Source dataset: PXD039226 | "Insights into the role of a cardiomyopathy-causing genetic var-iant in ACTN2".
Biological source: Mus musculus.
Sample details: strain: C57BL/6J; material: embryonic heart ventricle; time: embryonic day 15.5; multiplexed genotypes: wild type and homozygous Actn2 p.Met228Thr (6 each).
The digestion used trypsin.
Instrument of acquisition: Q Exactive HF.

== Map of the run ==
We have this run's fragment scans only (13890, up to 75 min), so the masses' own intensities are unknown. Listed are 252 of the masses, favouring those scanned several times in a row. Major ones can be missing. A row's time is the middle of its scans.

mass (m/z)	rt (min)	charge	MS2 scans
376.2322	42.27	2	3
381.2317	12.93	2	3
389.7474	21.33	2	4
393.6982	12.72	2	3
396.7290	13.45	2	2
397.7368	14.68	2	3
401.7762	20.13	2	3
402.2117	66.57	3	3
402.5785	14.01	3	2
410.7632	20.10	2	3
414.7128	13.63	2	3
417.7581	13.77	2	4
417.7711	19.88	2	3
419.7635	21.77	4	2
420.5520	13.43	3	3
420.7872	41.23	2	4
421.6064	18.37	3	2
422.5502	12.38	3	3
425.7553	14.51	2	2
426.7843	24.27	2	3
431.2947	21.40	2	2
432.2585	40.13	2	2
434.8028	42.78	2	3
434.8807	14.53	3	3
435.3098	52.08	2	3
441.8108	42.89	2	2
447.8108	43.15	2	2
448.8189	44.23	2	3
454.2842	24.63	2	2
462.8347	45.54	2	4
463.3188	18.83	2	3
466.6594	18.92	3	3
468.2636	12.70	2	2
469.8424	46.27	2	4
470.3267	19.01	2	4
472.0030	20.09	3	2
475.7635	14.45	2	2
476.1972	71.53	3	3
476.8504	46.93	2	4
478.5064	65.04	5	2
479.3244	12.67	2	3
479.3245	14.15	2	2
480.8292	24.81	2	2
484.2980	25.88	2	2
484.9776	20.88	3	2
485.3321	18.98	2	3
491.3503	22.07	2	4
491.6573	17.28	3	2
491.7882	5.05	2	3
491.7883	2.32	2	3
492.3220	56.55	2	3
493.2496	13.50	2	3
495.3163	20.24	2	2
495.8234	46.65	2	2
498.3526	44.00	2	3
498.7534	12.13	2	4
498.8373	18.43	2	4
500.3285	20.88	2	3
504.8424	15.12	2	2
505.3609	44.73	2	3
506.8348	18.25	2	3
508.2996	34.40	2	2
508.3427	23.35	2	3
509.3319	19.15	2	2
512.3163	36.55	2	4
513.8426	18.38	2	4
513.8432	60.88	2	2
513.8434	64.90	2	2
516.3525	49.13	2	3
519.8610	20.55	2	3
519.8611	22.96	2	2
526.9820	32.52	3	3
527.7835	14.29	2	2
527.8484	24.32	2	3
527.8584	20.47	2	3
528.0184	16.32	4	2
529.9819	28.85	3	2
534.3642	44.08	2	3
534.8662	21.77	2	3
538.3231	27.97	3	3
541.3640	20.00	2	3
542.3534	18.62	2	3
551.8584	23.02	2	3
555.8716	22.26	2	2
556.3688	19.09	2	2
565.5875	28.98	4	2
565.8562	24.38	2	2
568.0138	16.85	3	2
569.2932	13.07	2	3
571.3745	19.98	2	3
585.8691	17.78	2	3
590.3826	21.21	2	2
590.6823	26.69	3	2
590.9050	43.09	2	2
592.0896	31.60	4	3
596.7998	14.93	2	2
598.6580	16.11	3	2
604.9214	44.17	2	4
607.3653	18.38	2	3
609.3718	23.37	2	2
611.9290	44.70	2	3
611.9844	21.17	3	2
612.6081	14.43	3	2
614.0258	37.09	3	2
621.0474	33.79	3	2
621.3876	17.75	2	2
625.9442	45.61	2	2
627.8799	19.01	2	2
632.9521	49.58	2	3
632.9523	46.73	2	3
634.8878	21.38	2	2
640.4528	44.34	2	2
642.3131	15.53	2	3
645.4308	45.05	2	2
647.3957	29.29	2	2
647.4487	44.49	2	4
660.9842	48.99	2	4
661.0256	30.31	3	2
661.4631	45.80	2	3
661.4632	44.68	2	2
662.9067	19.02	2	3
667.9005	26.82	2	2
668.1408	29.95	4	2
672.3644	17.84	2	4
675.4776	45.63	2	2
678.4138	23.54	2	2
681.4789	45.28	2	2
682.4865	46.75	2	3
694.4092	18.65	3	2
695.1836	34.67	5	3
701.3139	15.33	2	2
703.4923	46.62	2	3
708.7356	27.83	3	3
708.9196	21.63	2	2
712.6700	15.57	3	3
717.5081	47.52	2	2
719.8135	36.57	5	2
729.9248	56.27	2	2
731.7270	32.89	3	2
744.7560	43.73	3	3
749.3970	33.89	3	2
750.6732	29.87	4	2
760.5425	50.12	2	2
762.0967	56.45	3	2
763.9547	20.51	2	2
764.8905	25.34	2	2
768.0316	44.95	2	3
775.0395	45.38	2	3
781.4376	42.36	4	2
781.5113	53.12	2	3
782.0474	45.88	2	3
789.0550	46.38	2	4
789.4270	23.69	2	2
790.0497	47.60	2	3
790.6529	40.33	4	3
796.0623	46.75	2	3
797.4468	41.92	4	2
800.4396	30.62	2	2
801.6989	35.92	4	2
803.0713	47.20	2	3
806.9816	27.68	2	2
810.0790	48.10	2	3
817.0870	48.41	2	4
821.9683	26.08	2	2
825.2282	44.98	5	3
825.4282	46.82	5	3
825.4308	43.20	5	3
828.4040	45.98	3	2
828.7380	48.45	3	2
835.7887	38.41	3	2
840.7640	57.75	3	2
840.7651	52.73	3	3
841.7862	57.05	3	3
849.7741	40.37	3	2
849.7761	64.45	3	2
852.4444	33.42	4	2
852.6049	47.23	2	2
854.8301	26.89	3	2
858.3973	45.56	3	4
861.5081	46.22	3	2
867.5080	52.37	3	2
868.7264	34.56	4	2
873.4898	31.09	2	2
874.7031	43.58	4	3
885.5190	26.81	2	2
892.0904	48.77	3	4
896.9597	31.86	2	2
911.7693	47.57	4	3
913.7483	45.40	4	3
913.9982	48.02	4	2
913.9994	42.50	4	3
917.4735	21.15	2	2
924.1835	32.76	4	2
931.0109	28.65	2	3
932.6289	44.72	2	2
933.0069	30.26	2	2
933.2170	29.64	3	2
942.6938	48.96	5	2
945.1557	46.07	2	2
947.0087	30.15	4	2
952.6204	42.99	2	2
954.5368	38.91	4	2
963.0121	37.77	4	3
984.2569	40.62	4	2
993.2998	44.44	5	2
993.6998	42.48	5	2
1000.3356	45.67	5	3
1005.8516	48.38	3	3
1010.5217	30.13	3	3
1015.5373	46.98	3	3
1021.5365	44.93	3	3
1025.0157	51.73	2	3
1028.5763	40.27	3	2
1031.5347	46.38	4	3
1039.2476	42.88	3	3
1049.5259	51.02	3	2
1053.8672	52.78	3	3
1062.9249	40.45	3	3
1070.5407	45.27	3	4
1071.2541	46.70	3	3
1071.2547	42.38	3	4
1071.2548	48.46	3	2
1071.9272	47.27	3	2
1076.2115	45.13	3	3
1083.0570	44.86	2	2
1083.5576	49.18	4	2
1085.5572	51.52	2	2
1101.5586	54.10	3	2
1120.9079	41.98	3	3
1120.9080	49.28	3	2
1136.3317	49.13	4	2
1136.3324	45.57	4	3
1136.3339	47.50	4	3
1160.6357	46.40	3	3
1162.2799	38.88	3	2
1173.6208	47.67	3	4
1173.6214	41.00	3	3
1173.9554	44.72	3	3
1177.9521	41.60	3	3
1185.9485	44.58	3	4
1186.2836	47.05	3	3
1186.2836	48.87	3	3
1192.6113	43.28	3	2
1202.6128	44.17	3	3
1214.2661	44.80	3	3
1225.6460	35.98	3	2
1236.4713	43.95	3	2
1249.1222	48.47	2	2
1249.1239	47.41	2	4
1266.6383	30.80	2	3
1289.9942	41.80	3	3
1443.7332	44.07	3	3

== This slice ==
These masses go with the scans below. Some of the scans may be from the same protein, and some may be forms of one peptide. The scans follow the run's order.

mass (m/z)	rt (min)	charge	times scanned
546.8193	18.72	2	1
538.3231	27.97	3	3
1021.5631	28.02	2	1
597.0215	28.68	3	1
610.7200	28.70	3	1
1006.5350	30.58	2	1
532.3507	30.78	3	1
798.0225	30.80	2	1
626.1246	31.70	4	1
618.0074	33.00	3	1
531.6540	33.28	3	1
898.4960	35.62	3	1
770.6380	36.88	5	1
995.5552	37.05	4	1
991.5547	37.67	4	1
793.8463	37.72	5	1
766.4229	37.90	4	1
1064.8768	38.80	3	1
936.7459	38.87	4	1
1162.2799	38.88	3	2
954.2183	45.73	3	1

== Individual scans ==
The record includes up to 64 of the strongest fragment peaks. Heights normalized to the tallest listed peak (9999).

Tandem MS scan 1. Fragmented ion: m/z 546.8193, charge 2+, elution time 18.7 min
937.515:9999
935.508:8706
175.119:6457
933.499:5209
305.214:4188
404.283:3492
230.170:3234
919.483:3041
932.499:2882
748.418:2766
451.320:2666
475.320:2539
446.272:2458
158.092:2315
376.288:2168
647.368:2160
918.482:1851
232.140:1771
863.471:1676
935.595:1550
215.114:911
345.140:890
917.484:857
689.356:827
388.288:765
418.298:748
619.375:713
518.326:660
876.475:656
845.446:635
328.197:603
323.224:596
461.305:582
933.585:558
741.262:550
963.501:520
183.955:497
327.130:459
Fragment ions:
mz,ion
175.119,y1
232.140,y2
446.272,y4
689.356,y7
404.283,b1
461.305,b2
518.326,b3
647.368,b4
748.418,b5
158.092,y1-NH3
215.114,y2-NH3
328.197,y3-NH3
376.288,a1
619.375,a4
345.140,internal-GGET
305.214,cleaved tag
Rank 1: (tmtpro)-VGGETLGR, almost certain
Protein: Hemoglobin subunit beta-H1 (Hbb-bh1, P04444) (or a close relative)

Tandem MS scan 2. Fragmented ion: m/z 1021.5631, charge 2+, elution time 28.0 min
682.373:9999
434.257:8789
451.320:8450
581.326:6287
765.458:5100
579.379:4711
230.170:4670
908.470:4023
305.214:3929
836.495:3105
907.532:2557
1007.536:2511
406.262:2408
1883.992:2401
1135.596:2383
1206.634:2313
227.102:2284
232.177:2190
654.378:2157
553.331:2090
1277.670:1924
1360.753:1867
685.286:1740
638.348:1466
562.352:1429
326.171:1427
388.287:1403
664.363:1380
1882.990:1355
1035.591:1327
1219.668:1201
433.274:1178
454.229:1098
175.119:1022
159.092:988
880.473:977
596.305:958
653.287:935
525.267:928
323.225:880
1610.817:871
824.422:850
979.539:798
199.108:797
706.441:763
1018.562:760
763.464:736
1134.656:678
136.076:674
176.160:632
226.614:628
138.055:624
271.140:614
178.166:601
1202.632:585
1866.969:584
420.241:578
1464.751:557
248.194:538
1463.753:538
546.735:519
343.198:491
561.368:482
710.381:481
Fragment ions:
mz,ion
451.320,y1
579.379,y2
765.458,y3
836.495,y4
907.532,y5
1035.591,y6
1134.656,y7
1360.753,y9
434.257,b1
581.326,b2
682.373,b3
908.470,b5
1007.536,b6
1135.596,b7
1206.634,b8
1277.670,b9
1463.753,b10
561.368,y2-H2O
562.352,y2-NH3
1018.562,y6-NH3
664.363,b3-H2O
406.262,a1
553.331,a2
654.378,a3
880.473,a5
979.539,a6
199.108,internal-TP
227.102,internal-PE
271.140,internal-QAA
326.171,internal-PEV
454.229,internal-PEVQ
525.267,internal-PEVQA
596.305,internal-PEVQAA
159.092,Imm-W
305.214,cleaved tag
1464.751,b10 13C
Rank 1: (tmtpro)-EFTPEVQAAWQK(tmtpro), almost certain
Protein: Hemoglobin subunit beta-H1 (Hbb-bh1, P04444) (or a close relative)

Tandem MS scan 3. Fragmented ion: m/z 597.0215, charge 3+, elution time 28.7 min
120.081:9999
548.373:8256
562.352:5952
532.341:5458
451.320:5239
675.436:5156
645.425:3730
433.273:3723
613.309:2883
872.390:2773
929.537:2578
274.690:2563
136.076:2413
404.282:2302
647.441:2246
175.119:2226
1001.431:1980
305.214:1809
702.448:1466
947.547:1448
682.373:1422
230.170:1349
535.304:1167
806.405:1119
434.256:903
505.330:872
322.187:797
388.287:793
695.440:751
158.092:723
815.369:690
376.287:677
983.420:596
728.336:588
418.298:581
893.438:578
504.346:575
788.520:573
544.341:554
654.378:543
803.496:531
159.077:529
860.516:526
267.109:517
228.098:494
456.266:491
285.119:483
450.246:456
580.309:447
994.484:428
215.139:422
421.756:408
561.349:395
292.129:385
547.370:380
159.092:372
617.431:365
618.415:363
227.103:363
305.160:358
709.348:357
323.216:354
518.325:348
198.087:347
Fragment ions:
mz,ion
451.320,y1
548.373,y2
274.690,y2^2
695.440,y3
421.756,y4^2
929.537,y5
433.273,b1
532.341,b2
645.425,b3
702.448,b4
803.496,b5
860.516,b6
947.547,b7
456.266,y5-H2O^2
535.304,y7-H2O^2
504.346,a2
617.431,a3
159.077,internal-GT
292.129,internal-GSF
120.081,Imm-F
305.214,cleaved tag
Rank 1: (tmtpro)-QVIGTGSFFPK(tmtpro), almost certain
Protein: Four and a half LIM domains protein 1 (Fhl1, P97447)

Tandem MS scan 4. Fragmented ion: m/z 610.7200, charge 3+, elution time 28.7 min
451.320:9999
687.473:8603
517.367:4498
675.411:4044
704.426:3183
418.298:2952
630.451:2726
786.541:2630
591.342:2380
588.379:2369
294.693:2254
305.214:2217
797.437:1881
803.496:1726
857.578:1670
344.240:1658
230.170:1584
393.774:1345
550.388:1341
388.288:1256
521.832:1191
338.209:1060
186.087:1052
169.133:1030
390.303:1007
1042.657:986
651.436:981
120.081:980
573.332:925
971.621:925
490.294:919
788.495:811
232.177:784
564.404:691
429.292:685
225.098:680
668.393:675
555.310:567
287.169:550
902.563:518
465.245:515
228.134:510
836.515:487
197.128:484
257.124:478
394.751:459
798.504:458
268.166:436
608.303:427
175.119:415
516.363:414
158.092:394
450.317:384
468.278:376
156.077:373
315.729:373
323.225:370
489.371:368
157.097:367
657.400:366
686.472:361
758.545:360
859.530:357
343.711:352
Fragment ions:
mz,ion
451.320,y1
588.379,y2
294.693,y2^2
675.411,y3
338.209,y3^2
788.495,y4
394.751,y4^2
859.530,y5
657.400,y10^2
418.298,b1
517.367,b2
630.451,b3
687.473,b4
786.541,b5
857.578,b6
971.621,b7
1042.657,b8
390.303,a1
489.371,a2
758.545,a5
157.097,internal-GV
158.092,internal-AN-CO
186.087,internal-AN
225.098,internal-SH
228.134,internal-GVA
257.124,internal-ANA
305.214,cleaved tag
Rank 1: (tmtpro)-LVIGVANALSHK(tmtpro), almost certain
Protein: Hemoglobin subunit beta-H1 (Hbb-bh1, P04444) (or a close relative)

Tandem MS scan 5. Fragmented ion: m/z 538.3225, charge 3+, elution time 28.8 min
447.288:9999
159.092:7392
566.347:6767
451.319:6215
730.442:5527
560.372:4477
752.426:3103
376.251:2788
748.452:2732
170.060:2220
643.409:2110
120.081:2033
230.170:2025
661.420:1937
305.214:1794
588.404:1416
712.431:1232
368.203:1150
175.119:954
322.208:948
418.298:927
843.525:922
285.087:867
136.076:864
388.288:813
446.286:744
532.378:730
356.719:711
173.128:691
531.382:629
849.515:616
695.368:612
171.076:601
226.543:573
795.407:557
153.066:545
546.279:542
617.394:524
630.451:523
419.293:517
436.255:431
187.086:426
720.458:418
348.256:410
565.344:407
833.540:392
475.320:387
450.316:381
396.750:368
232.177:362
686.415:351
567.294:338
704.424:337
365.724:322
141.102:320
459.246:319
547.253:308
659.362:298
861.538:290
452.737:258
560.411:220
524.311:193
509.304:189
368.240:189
Fragment ions:
mz,ion
451.319,y1
566.347,y2
752.426,y3
376.251,b1
447.288,b2
560.372,b3
661.420,b4
748.452,b5
861.538,b6
368.203,y3-NH3^2
643.409,b4-H2O
730.442,b5-H2O
843.525,b6-H2O
348.256,a1
419.293,a2
532.378,a3
720.458,a5
833.540,a6
159.092,Imm-W
305.214,cleaved tag
Rank 1: (tmtpro)-AAITSIWDK(tmtpro), almost certain
Protein: Hemoglobin subunit beta-H1 (Hbb-bh1, P04444) (or a close relative)

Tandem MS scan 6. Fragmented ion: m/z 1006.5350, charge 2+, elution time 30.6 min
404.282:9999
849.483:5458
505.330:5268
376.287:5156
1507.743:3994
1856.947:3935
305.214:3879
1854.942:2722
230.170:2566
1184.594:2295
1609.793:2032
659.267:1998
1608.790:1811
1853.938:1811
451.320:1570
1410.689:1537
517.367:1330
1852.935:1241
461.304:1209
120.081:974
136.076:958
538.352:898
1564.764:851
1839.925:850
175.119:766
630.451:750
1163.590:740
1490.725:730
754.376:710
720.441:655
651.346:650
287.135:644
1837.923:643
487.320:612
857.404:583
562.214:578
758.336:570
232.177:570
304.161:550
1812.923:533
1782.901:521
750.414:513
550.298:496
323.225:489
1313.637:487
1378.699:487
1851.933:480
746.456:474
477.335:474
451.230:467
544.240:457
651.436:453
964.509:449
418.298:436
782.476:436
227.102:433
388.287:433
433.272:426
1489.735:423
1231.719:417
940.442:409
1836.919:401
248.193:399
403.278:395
Fragment ions:
mz,ion
304.161,y2
451.230,y3
550.298,y4
651.346,y5
750.414,y6
849.483,y7
964.509,y8
1184.594,y10
1313.637,y11
1410.689,y12
1507.743,y13
754.376,y13^2
1608.790,y14
404.282,b1
505.330,b2
1163.590,b8
287.135,y2-NH3
1489.735,y13-H2O
1490.725,y13-NH3
487.320,b2-H2O
376.287,a1
477.335,a2
227.102,internal-PE
544.240,internal-PPEGY
562.214,internal-PEGYD
659.267,internal-PPEGYD
120.081,Imm-F
136.076,Imm-Y
305.214,cleaved tag
1609.793,y14 13C
Rank 1: (tmtpro)-VTPPEGYDVVTVFRE, almost certain
Protein: PDZ and LIM domain protein 1 (Pdlim1, O70400)

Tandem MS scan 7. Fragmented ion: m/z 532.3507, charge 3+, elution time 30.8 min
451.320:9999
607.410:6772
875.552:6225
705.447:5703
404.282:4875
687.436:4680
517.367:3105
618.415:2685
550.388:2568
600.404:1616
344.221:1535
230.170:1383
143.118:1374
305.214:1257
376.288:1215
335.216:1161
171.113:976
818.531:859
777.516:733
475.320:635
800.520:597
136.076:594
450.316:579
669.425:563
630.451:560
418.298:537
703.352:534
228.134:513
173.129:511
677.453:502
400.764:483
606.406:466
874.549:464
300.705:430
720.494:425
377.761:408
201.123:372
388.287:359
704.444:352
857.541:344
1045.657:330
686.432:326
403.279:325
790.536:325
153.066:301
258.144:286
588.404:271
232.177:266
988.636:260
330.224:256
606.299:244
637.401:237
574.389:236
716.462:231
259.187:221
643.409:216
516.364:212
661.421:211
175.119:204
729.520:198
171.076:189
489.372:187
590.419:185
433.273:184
Fragment ions:
mz,ion
451.320,y1
550.388,y2
607.410,y3
720.494,y4
777.516,y5
404.282,b1
517.367,b2
618.415,b3
705.447,b4
818.531,b5
875.552,b6
988.636,b7
1045.657,b8
600.404,b3-H2O
687.436,b4-H2O
800.520,b5-H2O
857.541,b6-H2O
376.288,a1
489.372,a2
590.419,a3
677.453,a4
790.536,a5
143.118,internal-LG-CO
171.113,internal-LG
173.129,internal-SL-CO
201.123,internal-SL
228.134,internal-GLG
258.144,internal-SLG
305.214,cleaved tag
Rank 1: (tmtpro)-VLTSLGLGVK(tmtpro), almost certain
Protein: Hemoglobin subunit beta-H1 (Hbb-bh1, P04444) (or a close relative)

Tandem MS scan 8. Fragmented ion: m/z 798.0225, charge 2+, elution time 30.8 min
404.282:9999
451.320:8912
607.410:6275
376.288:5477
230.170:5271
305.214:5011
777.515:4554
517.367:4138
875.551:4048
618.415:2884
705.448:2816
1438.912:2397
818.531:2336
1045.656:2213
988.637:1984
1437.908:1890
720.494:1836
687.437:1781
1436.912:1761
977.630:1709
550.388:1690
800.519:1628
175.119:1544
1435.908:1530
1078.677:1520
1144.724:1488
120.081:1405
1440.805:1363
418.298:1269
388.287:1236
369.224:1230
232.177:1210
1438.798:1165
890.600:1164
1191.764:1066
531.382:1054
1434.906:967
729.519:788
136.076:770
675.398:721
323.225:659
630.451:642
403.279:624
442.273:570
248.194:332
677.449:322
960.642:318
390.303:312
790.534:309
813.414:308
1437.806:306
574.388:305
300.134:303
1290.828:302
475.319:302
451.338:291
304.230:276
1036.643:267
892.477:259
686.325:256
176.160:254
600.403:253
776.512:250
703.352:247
Same neutral mass as scan 7, in a different charge state and at about the same time. The peaks in common include that scan's b6, b7, b8, y1, y2, y3, y4 and y5.
Fragment ions:
mz,ion
451.320,y1
550.388,y2
607.410,y3
720.494,y4
777.515,y5
890.600,y6
977.630,y7
1078.677,y8
1191.764,y9
404.282,b1
517.367,b2
618.415,b3
705.448,b4
818.531,b5
875.551,b6
988.637,b7
1045.656,b8
1144.724,b9
600.403,b3-H2O
687.437,b4-H2O
800.519,b5-H2O
376.288,a1
677.449,a4
790.534,a5
960.642,a7
305.214,cleaved tag
Rank 1: (tmtpro)-VLTSLGLGVK(tmtpro), almost certain
Protein: Hemoglobin subunit beta-H1 (Hbb-bh1, P04444) (or a close relative)

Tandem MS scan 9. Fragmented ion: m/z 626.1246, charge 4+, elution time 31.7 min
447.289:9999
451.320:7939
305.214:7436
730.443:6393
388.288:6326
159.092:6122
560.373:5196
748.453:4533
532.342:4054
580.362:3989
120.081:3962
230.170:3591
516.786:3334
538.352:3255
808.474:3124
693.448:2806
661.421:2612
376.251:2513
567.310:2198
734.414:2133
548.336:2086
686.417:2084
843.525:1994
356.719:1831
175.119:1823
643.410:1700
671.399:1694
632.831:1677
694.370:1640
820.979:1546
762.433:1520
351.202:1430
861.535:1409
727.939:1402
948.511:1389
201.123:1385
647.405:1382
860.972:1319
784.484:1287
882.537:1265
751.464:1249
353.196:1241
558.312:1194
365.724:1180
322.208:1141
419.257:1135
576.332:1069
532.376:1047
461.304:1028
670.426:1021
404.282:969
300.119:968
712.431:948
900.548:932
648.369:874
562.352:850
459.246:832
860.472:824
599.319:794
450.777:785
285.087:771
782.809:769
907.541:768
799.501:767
Compared with scan 5, this peptide measures about 888.52 Da heavier. Recurring here: that scan's b1, b2, b3, b4, b5, b6 and y1.
Fragment ions:
mz,ion
451.320,y1
580.362,y2
693.448,y3
808.474,y4
907.541,y5
670.426,y6^2
727.939,y7^2
820.979,y8^2
376.251,b1
447.289,b2
560.373,b3
661.421,b4
748.453,b5
861.535,b6
562.352,y2-H2O
643.410,b4-H2O
730.443,b5-H2O
843.525,b6-H2O
532.376,a3
201.123,internal-SI
548.336,internal-DK(tmtpro)
647.405,internal-DK(tmtpro)V
734.414,internal-WDK(tmtpro)
762.433,internal-DK(tmtpro)VD
159.092,Imm-W
305.214,cleaved tag
Rank 1: (tmtpro)-AAITSIWDK(tmtpro)VDLEK(tmtpro), almost certain
Protein: Hemoglobin subunit beta-H1 (Hbb-bh1, P04444) (or a close relative)
Probably co-isolated: (tmtpro)-NIPGITLLNVSK(tmtpro) (3+), giving b2 532.342, y2 538.352, b4 686.417, y4 751.464, b5 799.501, b6 900.548

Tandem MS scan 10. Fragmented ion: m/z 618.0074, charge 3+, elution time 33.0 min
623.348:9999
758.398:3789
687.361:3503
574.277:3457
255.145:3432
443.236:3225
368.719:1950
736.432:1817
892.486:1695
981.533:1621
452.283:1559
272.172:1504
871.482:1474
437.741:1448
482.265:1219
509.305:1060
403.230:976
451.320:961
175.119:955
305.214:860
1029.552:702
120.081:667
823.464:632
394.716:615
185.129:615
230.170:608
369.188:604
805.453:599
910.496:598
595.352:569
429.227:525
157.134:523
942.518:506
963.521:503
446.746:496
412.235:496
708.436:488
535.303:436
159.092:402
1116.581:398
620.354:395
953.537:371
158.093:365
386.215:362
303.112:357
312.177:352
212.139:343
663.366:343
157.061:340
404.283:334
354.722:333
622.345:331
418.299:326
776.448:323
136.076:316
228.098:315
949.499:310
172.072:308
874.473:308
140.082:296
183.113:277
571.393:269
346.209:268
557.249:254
Fragment ions:
mz,ion
175.119,y1
272.172,y2
386.215,y3
443.236,y4
574.277,y5
687.361,y6
758.398,y7
871.482,y8
942.518,y9
1029.552,y10
1116.581,y11
452.283,b1
509.305,b2
623.348,b3
736.432,b4
823.464,b5
910.496,b6
981.533,b7
158.093,y1-NH3
255.145,y2-NH3
369.188,y3-NH3
557.249,y5-NH3
805.453,b5-H2O
892.486,b6-H2O
963.521,b7-H2O
595.352,a3
708.436,a4
953.537,a7
157.134,internal-AL-CO
172.072,internal-GN
185.129,internal-AL
303.112,internal-MGN
120.081,Imm-F
305.214,cleaved tag
Rank 1: (tmtpro)-FGNLSSALAIMGNPR, almost certain
Protein: Hemoglobin subunit beta-H1 (Hbb-bh1, P04444) (or a close relative)

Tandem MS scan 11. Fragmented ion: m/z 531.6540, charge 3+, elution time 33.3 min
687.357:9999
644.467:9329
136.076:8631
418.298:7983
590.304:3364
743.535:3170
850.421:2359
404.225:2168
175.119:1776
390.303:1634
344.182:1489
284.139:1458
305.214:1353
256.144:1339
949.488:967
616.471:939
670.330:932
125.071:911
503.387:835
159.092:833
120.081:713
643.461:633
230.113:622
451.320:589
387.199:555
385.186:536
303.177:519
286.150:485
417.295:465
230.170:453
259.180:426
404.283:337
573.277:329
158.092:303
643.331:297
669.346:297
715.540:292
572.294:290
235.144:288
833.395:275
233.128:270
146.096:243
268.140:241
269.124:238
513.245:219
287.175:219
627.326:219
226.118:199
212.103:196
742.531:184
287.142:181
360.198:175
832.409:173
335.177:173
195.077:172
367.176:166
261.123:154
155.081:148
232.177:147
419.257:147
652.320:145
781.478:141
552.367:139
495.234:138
Fragment ions:
mz,ion
175.119,y1
303.177,y2
404.225,y3
590.304,y4
687.357,y5
344.182,y5^2
850.421,y6
949.488,y7
418.298,b1
644.467,b3
743.535,b4
158.092,y1-NH3
286.150,y2-NH3
387.199,y3-NH3
572.294,y4-H2O
573.277,y4-NH3
287.142,y4-NH3^2
669.346,y5-H2O
670.330,y5-NH3
335.177,y5-H2O^2
832.409,y6-H2O
833.395,y6-NH3
390.303,a1
503.387,a2
616.471,a3
715.540,a4
212.103,internal-TQ-H2O
230.113,internal-TQ
233.128,internal-YP-CO
256.144,internal-PW-CO
261.123,internal-YP
284.139,internal-PW
367.176,internal-PWT-H2O
385.186,internal-PWT
513.245,internal-PWTQ
136.076,Imm-Y
159.092,Imm-W
305.214,cleaved tag
Rank 1: (tmtpro)-LLIVYPWTQR, almost certain
Protein: Hemoglobin subunit beta-H1 (Hbb-bh1, P04444) (or a close relative)

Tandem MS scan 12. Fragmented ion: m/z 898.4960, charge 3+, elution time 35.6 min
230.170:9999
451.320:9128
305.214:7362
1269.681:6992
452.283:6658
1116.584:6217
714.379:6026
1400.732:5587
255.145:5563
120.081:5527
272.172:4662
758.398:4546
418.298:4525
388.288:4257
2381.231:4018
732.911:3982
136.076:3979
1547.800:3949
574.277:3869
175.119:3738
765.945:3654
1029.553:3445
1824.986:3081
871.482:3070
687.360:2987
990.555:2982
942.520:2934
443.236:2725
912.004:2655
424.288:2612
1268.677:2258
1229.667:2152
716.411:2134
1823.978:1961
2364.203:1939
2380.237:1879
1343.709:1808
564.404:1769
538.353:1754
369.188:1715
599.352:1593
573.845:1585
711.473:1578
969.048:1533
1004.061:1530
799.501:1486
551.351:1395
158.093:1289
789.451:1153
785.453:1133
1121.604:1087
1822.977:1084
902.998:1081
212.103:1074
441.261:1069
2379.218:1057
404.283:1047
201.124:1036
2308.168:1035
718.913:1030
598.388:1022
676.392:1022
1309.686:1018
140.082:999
Against scan 10, this peptide measures about 841.47 Da heavier. The peaks in common include that scan's y4, y5, y6, y7, y8, y9, y10 and y11.
Fragment ions:
mz,ion
175.119,y1
272.172,y2
443.236,y4
574.277,y5
687.360,y6
758.398,y7
871.482,y8
942.520,y9
1029.553,y10
1116.584,y11
1229.667,y12
1343.709,y13
1400.732,y14
1547.800,y15
990.555,y16^2
1121.604,y18^2
452.283,b1
599.352,b2
714.379,b3
573.845,b4^2
732.911,b7^2
789.451,b8^2
912.004,b11^2
1004.061,b13^2
158.093,y1-NH3
255.145,y2-NH3
369.188,y3-NH3
902.998,b11-H2O^2
424.288,a1
201.124,internal-LS
212.103,internal-NP
120.081,Imm-F
305.214,cleaved tag
Rank 1: (tmtpro)-FFDK(tmtpro)FGNLSSALAIMGNPR, almost certain
Protein: Hemoglobin subunit beta-H1 (Hbb-bh1, P04444) (or a close relative)

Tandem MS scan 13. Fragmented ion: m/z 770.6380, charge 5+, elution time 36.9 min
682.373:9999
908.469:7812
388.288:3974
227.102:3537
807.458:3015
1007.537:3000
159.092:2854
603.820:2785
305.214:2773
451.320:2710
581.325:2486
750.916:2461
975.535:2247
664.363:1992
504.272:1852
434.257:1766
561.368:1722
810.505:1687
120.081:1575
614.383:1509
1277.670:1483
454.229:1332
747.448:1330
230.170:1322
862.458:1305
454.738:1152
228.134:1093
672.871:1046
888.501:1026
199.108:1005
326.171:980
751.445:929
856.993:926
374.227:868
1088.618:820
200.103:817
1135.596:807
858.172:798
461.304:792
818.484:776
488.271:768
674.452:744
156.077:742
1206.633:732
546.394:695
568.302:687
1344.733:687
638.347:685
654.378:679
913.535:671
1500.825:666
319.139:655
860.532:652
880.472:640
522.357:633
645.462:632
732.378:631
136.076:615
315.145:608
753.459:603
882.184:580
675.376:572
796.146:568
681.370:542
Relative to scan 2, this peptide measures about 1807.04 Da heavier. The peaks in common include scan 2's b1, b2, b3, b5, b6, b7, b8 and b9.
Fragment ions:
mz,ion
156.077,y1
319.139,y2
751.445,y3
888.501,y4
975.535,y5
488.271,y5^2
1088.618,y6
1344.733,y9
672.871,y9^2
1500.825,y11
750.916,y11^2
807.458,y12^2
856.993,y13^2
913.535,y14^2
753.459,y15^3
796.146,y16^3
858.172,y17^3
434.257,b1
581.325,b2
682.373,b3
908.469,b5
1007.537,b6
1135.596,b7
1206.633,b8
1277.670,b9
664.363,b3-H2O
654.378,a3
880.472,a5
199.108,internal-TP
200.103,internal-QA
227.102,internal-PE
228.134,internal-VQ
315.145,internal-WQ
326.171,internal-PEV
454.229,internal-PEVQ
546.394,internal-K(tmtpro)L
561.368,internal-QK(tmtpro)
645.462,internal-K(tmtpro)LV
674.452,internal-QK(tmtpro)L
747.448,internal-WQK(tmtpro)
818.484,internal-AWQK(tmtpro)
860.532,internal-WQK(tmtpro)L
120.081,Imm-F
136.076,Imm-Y
159.092,Imm-W
305.214,cleaved tag
Rank 1: (tmtpro)-EFTPEVQAAWQK(tmtpro)LVIGVANALSHK(tmtpro)YH, almost certain
Protein: Hemoglobin subunit beta-H1 (Hbb-bh1, P04444) (or a close relative)

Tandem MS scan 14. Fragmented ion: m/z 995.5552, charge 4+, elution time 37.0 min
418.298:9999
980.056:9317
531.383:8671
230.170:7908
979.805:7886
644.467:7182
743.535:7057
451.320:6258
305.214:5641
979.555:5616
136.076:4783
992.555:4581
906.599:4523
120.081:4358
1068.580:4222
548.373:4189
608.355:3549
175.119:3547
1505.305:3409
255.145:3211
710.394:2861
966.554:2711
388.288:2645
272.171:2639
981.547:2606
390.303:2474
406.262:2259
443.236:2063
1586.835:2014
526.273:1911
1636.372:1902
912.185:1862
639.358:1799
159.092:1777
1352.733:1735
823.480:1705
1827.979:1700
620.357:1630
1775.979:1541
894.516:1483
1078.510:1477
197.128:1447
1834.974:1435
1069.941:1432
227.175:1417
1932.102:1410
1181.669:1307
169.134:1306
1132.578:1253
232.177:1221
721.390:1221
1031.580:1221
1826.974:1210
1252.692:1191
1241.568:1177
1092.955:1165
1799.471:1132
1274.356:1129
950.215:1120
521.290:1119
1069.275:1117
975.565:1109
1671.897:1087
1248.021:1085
Relative to scan 12, the neutral mass is about 1285.73 Da heavier. Shared peaks include scan 12's y1, y2 and y4.
Fragment ions:
mz,ion
175.119,y1
272.171,y2
443.236,y4
1132.578,y11
418.298,b1
531.383,b2
644.467,b3
743.535,b4
906.599,b5
992.555,b13^2
912.185,b17^3
1031.580,b21^3
1069.275,b22^3
1092.955,b23^3
255.145,y2-NH3
526.273,y5-CH4SO
639.358,y6-CH4SO
710.394,y7-CH4SO
823.480,y8-CH4SO
894.516,y9-CH4SO
981.547,y10-CH4SO
1068.580,y11-CH4SO
1181.669,y12-CH4SO
1352.733,y14-CH4SO
1932.102,y16-CH4SO
390.303,a1
979.555,precursor-CH4SO^4
120.081,Imm-F
136.076,Imm-Y
159.092,Imm-W
305.214,cleaved tag
979.805,precursor-CH4SO^4 13C
980.056,precursor-CH4SO^4 13C2
Rank 1: (tmtpro)-LLIVYPWTQRFFDK(tmtpro)FGNLSSALAIM(ox)GNPR, almost certain
Protein: Hemoglobin subunit beta-H1 (Hbb-bh1, P04444) (or a close relative)

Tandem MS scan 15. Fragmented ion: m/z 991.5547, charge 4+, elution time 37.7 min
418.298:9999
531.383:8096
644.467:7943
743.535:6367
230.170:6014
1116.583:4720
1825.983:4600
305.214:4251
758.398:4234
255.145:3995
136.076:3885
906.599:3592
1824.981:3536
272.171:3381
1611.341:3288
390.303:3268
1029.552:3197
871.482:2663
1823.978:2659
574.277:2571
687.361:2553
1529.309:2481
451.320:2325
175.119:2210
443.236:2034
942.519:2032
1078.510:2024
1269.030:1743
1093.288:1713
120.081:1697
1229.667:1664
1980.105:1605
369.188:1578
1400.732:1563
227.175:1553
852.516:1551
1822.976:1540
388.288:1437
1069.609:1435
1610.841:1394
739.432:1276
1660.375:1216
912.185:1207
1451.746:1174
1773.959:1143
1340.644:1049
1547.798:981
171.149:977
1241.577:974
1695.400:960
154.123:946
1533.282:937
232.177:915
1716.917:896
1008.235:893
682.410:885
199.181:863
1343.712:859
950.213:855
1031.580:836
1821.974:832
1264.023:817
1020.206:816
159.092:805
Compared with scan 14, this peptide measures about 16.00 Da lighter. Recurring here: that scan's b3, b4, b5, b17^3, b21^3, y1, y2 and y4. Shifted by that mass: scan 14's y11 to 1116.583.
Fragment ions:
mz,ion
175.119,y1
272.171,y2
443.236,y4
574.277,y5
687.361,y6
758.398,y7
871.482,y8
942.519,y9
1029.552,y10
1116.583,y11
1229.667,y12
1343.712,y13
1400.732,y14
1547.798,y15
1980.105,y16
1529.309,y24^2
1610.841,y25^2
1660.375,y26^2
1716.917,y27^2
418.298,b1
531.383,b2
644.467,b3
743.535,b4
906.599,b5
912.185,b17^3
1031.580,b21^3
255.145,y2-NH3
369.188,y3-NH3
390.303,a1
199.181,internal-LI-CO
227.175,internal-LI
120.081,Imm-F
136.076,Imm-Y
159.092,Imm-W
305.214,cleaved tag
1611.341,y25^2 13C
Rank 1: (tmtpro)-LLIVYPWTQRFFDK(tmtpro)FGNLSSALAIMGNPR, almost certain
Protein: Hemoglobin subunit beta-H1 (Hbb-bh1, P04444) (or a close relative)

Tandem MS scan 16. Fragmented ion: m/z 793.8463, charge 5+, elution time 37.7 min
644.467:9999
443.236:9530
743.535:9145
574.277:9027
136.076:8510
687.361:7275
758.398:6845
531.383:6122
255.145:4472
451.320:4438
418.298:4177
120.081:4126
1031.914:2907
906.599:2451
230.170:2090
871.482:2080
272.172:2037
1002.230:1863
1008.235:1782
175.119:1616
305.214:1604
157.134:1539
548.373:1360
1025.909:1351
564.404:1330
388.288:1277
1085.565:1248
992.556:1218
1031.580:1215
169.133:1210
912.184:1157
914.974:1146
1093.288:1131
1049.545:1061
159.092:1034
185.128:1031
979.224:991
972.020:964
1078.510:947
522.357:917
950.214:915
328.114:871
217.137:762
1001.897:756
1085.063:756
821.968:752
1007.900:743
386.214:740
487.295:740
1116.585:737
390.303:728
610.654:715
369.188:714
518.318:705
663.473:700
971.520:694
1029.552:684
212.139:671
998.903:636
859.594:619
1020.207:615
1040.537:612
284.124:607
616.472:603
Fragment ions:
mz,ion
175.119,y1
272.172,y2
386.214,y3
443.236,y4
574.277,y5
687.361,y6
758.398,y7
871.482,y8
1029.552,y10
1116.585,y11
418.298,b1
531.383,b2
644.467,b3
743.535,b4
906.599,b5
992.556,b13^2
912.184,b17^3
1007.900,b20^3
1031.580,b21^3
255.145,y2-NH3
369.188,y3-NH3
390.303,a1
616.472,a3
157.134,internal-AL-CO
185.128,internal-AL
120.081,Imm-F
136.076,Imm-Y
159.092,Imm-W
305.214,cleaved tag
1008.235,b20^3 13C
1031.914,b21^3 13C
Rank 1: (tmtpro)-LLIVYPWTQRFFDK(tmtpro)FGNLSSALAIMGNPR with an M+2 precursor, almost certain
Protein: Hemoglobin subunit beta-H1 (Hbb-bh1, P04444) (or a close relative)

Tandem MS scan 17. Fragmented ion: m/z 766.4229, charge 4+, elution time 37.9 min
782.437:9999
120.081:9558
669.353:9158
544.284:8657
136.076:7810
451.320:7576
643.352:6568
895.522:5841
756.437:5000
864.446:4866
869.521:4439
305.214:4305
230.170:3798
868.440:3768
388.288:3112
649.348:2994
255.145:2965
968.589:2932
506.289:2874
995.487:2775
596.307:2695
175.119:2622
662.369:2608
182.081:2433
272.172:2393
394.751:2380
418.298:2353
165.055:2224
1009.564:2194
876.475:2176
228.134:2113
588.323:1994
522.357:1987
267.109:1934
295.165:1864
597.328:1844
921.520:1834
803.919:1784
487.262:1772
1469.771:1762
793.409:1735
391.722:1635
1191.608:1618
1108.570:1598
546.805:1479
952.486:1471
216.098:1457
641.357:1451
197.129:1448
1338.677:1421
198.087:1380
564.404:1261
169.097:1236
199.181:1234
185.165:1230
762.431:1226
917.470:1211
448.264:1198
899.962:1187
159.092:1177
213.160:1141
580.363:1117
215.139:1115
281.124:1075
Fragment ions:
mz,ion
175.119,y1
272.172,y2
487.262,y4
544.284,y5
643.352,y6
756.437,y7
869.521,y8
968.589,y9
506.289,b2
669.353,b3
782.437,b4
895.522,b5
1009.564,b6
255.145,y2-NH3
641.357,a3
185.165,internal-VL-CO
197.129,internal-TI-H2O
198.087,internal-NT-H2O
213.160,internal-VL
215.139,internal-TI
216.098,internal-NT
228.134,internal-LN
136.076,Imm-Y
305.214,cleaved tag
Rank 1: (tmtpro)-SNYLLNTTIAGVEEADVVLLVGTNPR, almost certain
Protein: NADH-ubiquinone oxidoreductase 75 kDa subunit, mitochondrial (Ndufs1, Q91VD9)

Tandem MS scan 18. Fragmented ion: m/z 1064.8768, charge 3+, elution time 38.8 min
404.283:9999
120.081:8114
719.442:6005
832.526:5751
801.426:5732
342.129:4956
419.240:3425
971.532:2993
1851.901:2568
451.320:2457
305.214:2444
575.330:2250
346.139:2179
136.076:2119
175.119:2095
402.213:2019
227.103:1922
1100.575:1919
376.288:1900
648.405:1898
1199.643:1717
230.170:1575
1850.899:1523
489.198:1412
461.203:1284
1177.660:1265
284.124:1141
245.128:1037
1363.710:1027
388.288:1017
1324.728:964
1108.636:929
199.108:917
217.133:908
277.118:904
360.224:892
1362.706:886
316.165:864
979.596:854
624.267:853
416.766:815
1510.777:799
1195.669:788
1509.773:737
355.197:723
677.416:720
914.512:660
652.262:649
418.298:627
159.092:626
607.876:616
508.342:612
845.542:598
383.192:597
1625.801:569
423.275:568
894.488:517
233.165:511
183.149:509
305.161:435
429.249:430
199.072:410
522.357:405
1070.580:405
Fragment ions:
mz,ion
175.119,y1
419.240,y3
575.330,y5
801.426,y7
914.512,y8
971.532,y9
1100.575,y10
1199.643,y11
1362.706,y12
1509.773,y13
1850.899,y16
404.283,b1
648.405,b3
719.442,b4
832.526,b5
979.596,b6
1108.636,b7
1195.669,b8
305.161,y2-NH3
402.213,y3-NH3
1177.660,b8-H2O
1324.728,b9-H2O
376.288,a1
199.108,internal-PE-CO
217.133,internal-PF-CO
227.103,internal-PE
245.128,internal-PF
277.118,internal-FE
284.124,internal-PEG
316.165,internal-PFA
342.129,internal-PED
383.192,internal-PEGV
429.249,internal-PFAL
461.203,internal-ESFP
489.198,internal-FPED
652.262,internal-PEDFY
120.081,Imm-F
136.076,Imm-Y
305.214,cleaved tag
1363.710,y12 13C
1510.777,y13 13C
1851.901,y16 13C
Rank 1: (tmtpro)-VPFALFESFPEDFYVEGLPEGVPFR, almost certain
Protein: General transcription factor II-I (Gtf2i, Q9ESZ8)

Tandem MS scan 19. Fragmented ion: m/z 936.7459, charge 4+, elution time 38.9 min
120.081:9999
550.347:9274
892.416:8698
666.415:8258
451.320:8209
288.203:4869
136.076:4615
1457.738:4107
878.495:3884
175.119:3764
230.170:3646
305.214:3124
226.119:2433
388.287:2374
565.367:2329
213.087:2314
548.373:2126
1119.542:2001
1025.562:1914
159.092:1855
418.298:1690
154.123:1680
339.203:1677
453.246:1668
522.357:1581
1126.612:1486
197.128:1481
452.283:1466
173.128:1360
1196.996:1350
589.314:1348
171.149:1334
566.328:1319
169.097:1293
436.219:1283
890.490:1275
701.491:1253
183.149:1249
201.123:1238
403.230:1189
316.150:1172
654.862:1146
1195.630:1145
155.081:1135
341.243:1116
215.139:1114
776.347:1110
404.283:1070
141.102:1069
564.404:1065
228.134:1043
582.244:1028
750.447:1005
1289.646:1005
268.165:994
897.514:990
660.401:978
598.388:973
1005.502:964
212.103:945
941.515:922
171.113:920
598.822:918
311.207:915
Fragment ions:
mz,ion
175.119,y1
288.203,y2
403.230,y3
892.416,y7
1005.502,y8
1119.542,y9
1289.646,y11
1457.738,y13
452.283,b1
565.367,b2
666.415,b3
878.495,b5
1025.562,b6
1126.612,b7
1195.630,b8-H2O
141.102,internal-PA-CO
169.097,internal-PA
171.113,internal-GI
173.128,internal-SL-CO
197.128,internal-LT-H2O
201.123,internal-SL
212.103,internal-PN
213.087,internal-PD
215.139,internal-LT
226.119,internal-PAG
228.134,internal-IN
268.165,internal-GIP
316.150,internal-SLD
339.203,internal-GIPA
453.246,internal-PAGIN
566.328,internal-PAGINI
120.081,Imm-F
136.076,Imm-Y
305.214,cleaved tag
Rank 1: (tmtpro)-FLTPDFTSLDVLTFAGSGIPAGINIPNYDDLR, highly likely
Protein: Dipeptidyl peptidase 3 (Dpp3, Q99KK7)

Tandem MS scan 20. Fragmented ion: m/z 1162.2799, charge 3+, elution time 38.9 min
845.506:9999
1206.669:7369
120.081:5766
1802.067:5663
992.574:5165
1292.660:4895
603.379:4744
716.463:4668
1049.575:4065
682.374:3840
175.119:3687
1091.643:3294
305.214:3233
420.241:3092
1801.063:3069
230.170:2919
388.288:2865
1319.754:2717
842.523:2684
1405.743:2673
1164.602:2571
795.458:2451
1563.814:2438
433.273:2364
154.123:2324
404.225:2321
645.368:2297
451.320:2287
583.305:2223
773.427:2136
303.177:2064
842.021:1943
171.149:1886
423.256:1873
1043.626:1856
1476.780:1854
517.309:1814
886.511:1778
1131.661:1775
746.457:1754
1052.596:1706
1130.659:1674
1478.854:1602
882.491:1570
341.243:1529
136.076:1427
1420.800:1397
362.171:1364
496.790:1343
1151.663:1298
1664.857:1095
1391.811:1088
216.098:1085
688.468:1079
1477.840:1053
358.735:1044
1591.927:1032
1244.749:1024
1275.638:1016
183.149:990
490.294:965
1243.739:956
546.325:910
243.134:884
Fragment ions:
mz,ion
175.119,y1
303.177,y3
404.225,y4
517.309,y5
645.368,y6
773.427,y7
886.511,y8
1049.575,y9
1164.602,y10
1292.660,y11
1405.743,y12
1476.780,y13
1563.814,y14
1664.857,y15
433.273,b1
490.294,b2
603.379,b3
716.463,b4
845.506,b5
992.574,b6
1091.643,b7
1206.669,b8
1319.754,b9
1420.800,b10
1275.638,y11-NH3
688.468,a4
216.098,internal-TN
243.134,internal-LE
362.171,internal-FVD
120.081,Imm-F
136.076,Imm-Y
305.214,cleaved tag
Rank 1: (tmtpro)-QGLLEFVDITATNNTSAIQDYLQQLTGAR, almost certain
Protein: Glutaredoxin-1 (Glrx, Q9QUH0)

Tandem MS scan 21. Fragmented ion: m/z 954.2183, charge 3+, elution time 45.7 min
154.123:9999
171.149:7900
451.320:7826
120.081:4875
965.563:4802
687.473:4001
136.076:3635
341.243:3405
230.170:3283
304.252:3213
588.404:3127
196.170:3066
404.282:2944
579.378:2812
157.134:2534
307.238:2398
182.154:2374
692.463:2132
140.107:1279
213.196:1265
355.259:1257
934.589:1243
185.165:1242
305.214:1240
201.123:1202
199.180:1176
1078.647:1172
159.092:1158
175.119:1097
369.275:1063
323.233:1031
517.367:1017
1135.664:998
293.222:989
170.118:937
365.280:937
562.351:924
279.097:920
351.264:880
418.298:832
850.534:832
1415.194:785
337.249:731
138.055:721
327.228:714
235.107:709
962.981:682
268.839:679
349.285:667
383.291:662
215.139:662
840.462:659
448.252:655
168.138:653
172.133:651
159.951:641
Fragment ions: -
Rank 1: unknown

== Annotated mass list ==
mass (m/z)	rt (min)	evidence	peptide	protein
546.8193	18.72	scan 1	(tmtpro)-VGGETLGR	Hbb-bh1 (or a close relative)
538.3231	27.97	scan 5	(tmtpro)-AAITSIWDK(tmtpro)	Hbb-bh1 (or a close relative)
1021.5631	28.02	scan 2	(tmtpro)-EFTPEVQAAWQK(tmtpro)	Hbb-bh1 (or a close relative)
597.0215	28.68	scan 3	(tmtpro)-QVIGTGSFFPK(tmtpro)	Fhl1
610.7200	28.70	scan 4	(tmtpro)-LVIGVANALSHK(tmtpro)	Hbb-bh1 (or a close relative)
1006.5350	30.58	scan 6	(tmtpro)-VTPPEGYDVVTVFRE	Pdlim1
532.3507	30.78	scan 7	(tmtpro)-VLTSLGLGVK(tmtpro)	Hbb-bh1 (or a close relative)
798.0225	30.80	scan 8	(tmtpro)-VLTSLGLGVK(tmtpro)	Hbb-bh1 (or a close relative)
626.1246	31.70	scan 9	(tmtpro)-AAITSIWDK(tmtpro)VDLEK(tmtpro)	Hbb-bh1 (or a close relative)
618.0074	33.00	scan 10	(tmtpro)-FGNLSSALAIMGNPR	Hbb-bh1 (or a close relative)
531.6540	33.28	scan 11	(tmtpro)-LLIVYPWTQR	Hbb-bh1 (or a close relative)
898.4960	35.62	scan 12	(tmtpro)-FFDK(tmtpro)FGNLSSALAIMGNPR	Hbb-bh1 (or a close relative)
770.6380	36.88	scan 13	(tmtpro)-EFTPEVQAAWQK(tmtpro)LVIGVANALSHK(tmtpro)YH	Hbb-bh1 (or a close relative)
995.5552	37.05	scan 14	(tmtpro)-LLIVYPWTQRFFDK(tmtpro)FGNLSSALAIM(ox)GNPR	Hbb-bh1 (or a close relative)
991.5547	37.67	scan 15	(tmtpro)-LLIVYPWTQRFFDK(tmtpro)FGNLSSALAIMGNPR	Hbb-bh1 (or a close relative)
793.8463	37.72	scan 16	(tmtpro)-LLIVYPWTQRFFDK(tmtpro)FGNLSSALAIMGNPR with an M+2 precursor	Hbb-bh1 (or a close relative)
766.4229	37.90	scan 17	(tmtpro)-SNYLLNTTIAGVEEADVVLLVGTNPR	Ndufs1
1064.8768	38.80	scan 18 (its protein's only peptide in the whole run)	(tmtpro)-VPFALFESFPEDFYVEGLPEGVPFR	Gtf2i (rests on one peptide)
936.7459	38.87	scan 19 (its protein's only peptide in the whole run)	(tmtpro)-FLTPDFTSLDVLTFAGSGIPAGINIPNYDDLR	Dpp3 (rests on one peptide)
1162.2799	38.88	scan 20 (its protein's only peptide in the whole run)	(tmtpro)-QGLLEFVDITATNNTSAIQDYLQQLTGAR	Glrx (rests on one peptide)
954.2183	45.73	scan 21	unassigned	-

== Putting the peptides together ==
- Scans 1, 2, 4, 5, 7, 8, 9, 10, 11, 12, 13, 14, 15 and 16: 11 peptides of Hemoglobin subunit beta-H1 (Hbb-bh1, P04444). These scans cover residues 10-60, 68-77 and 122-147 of its 147 residues. 4 of the peptides could also come from a close relative.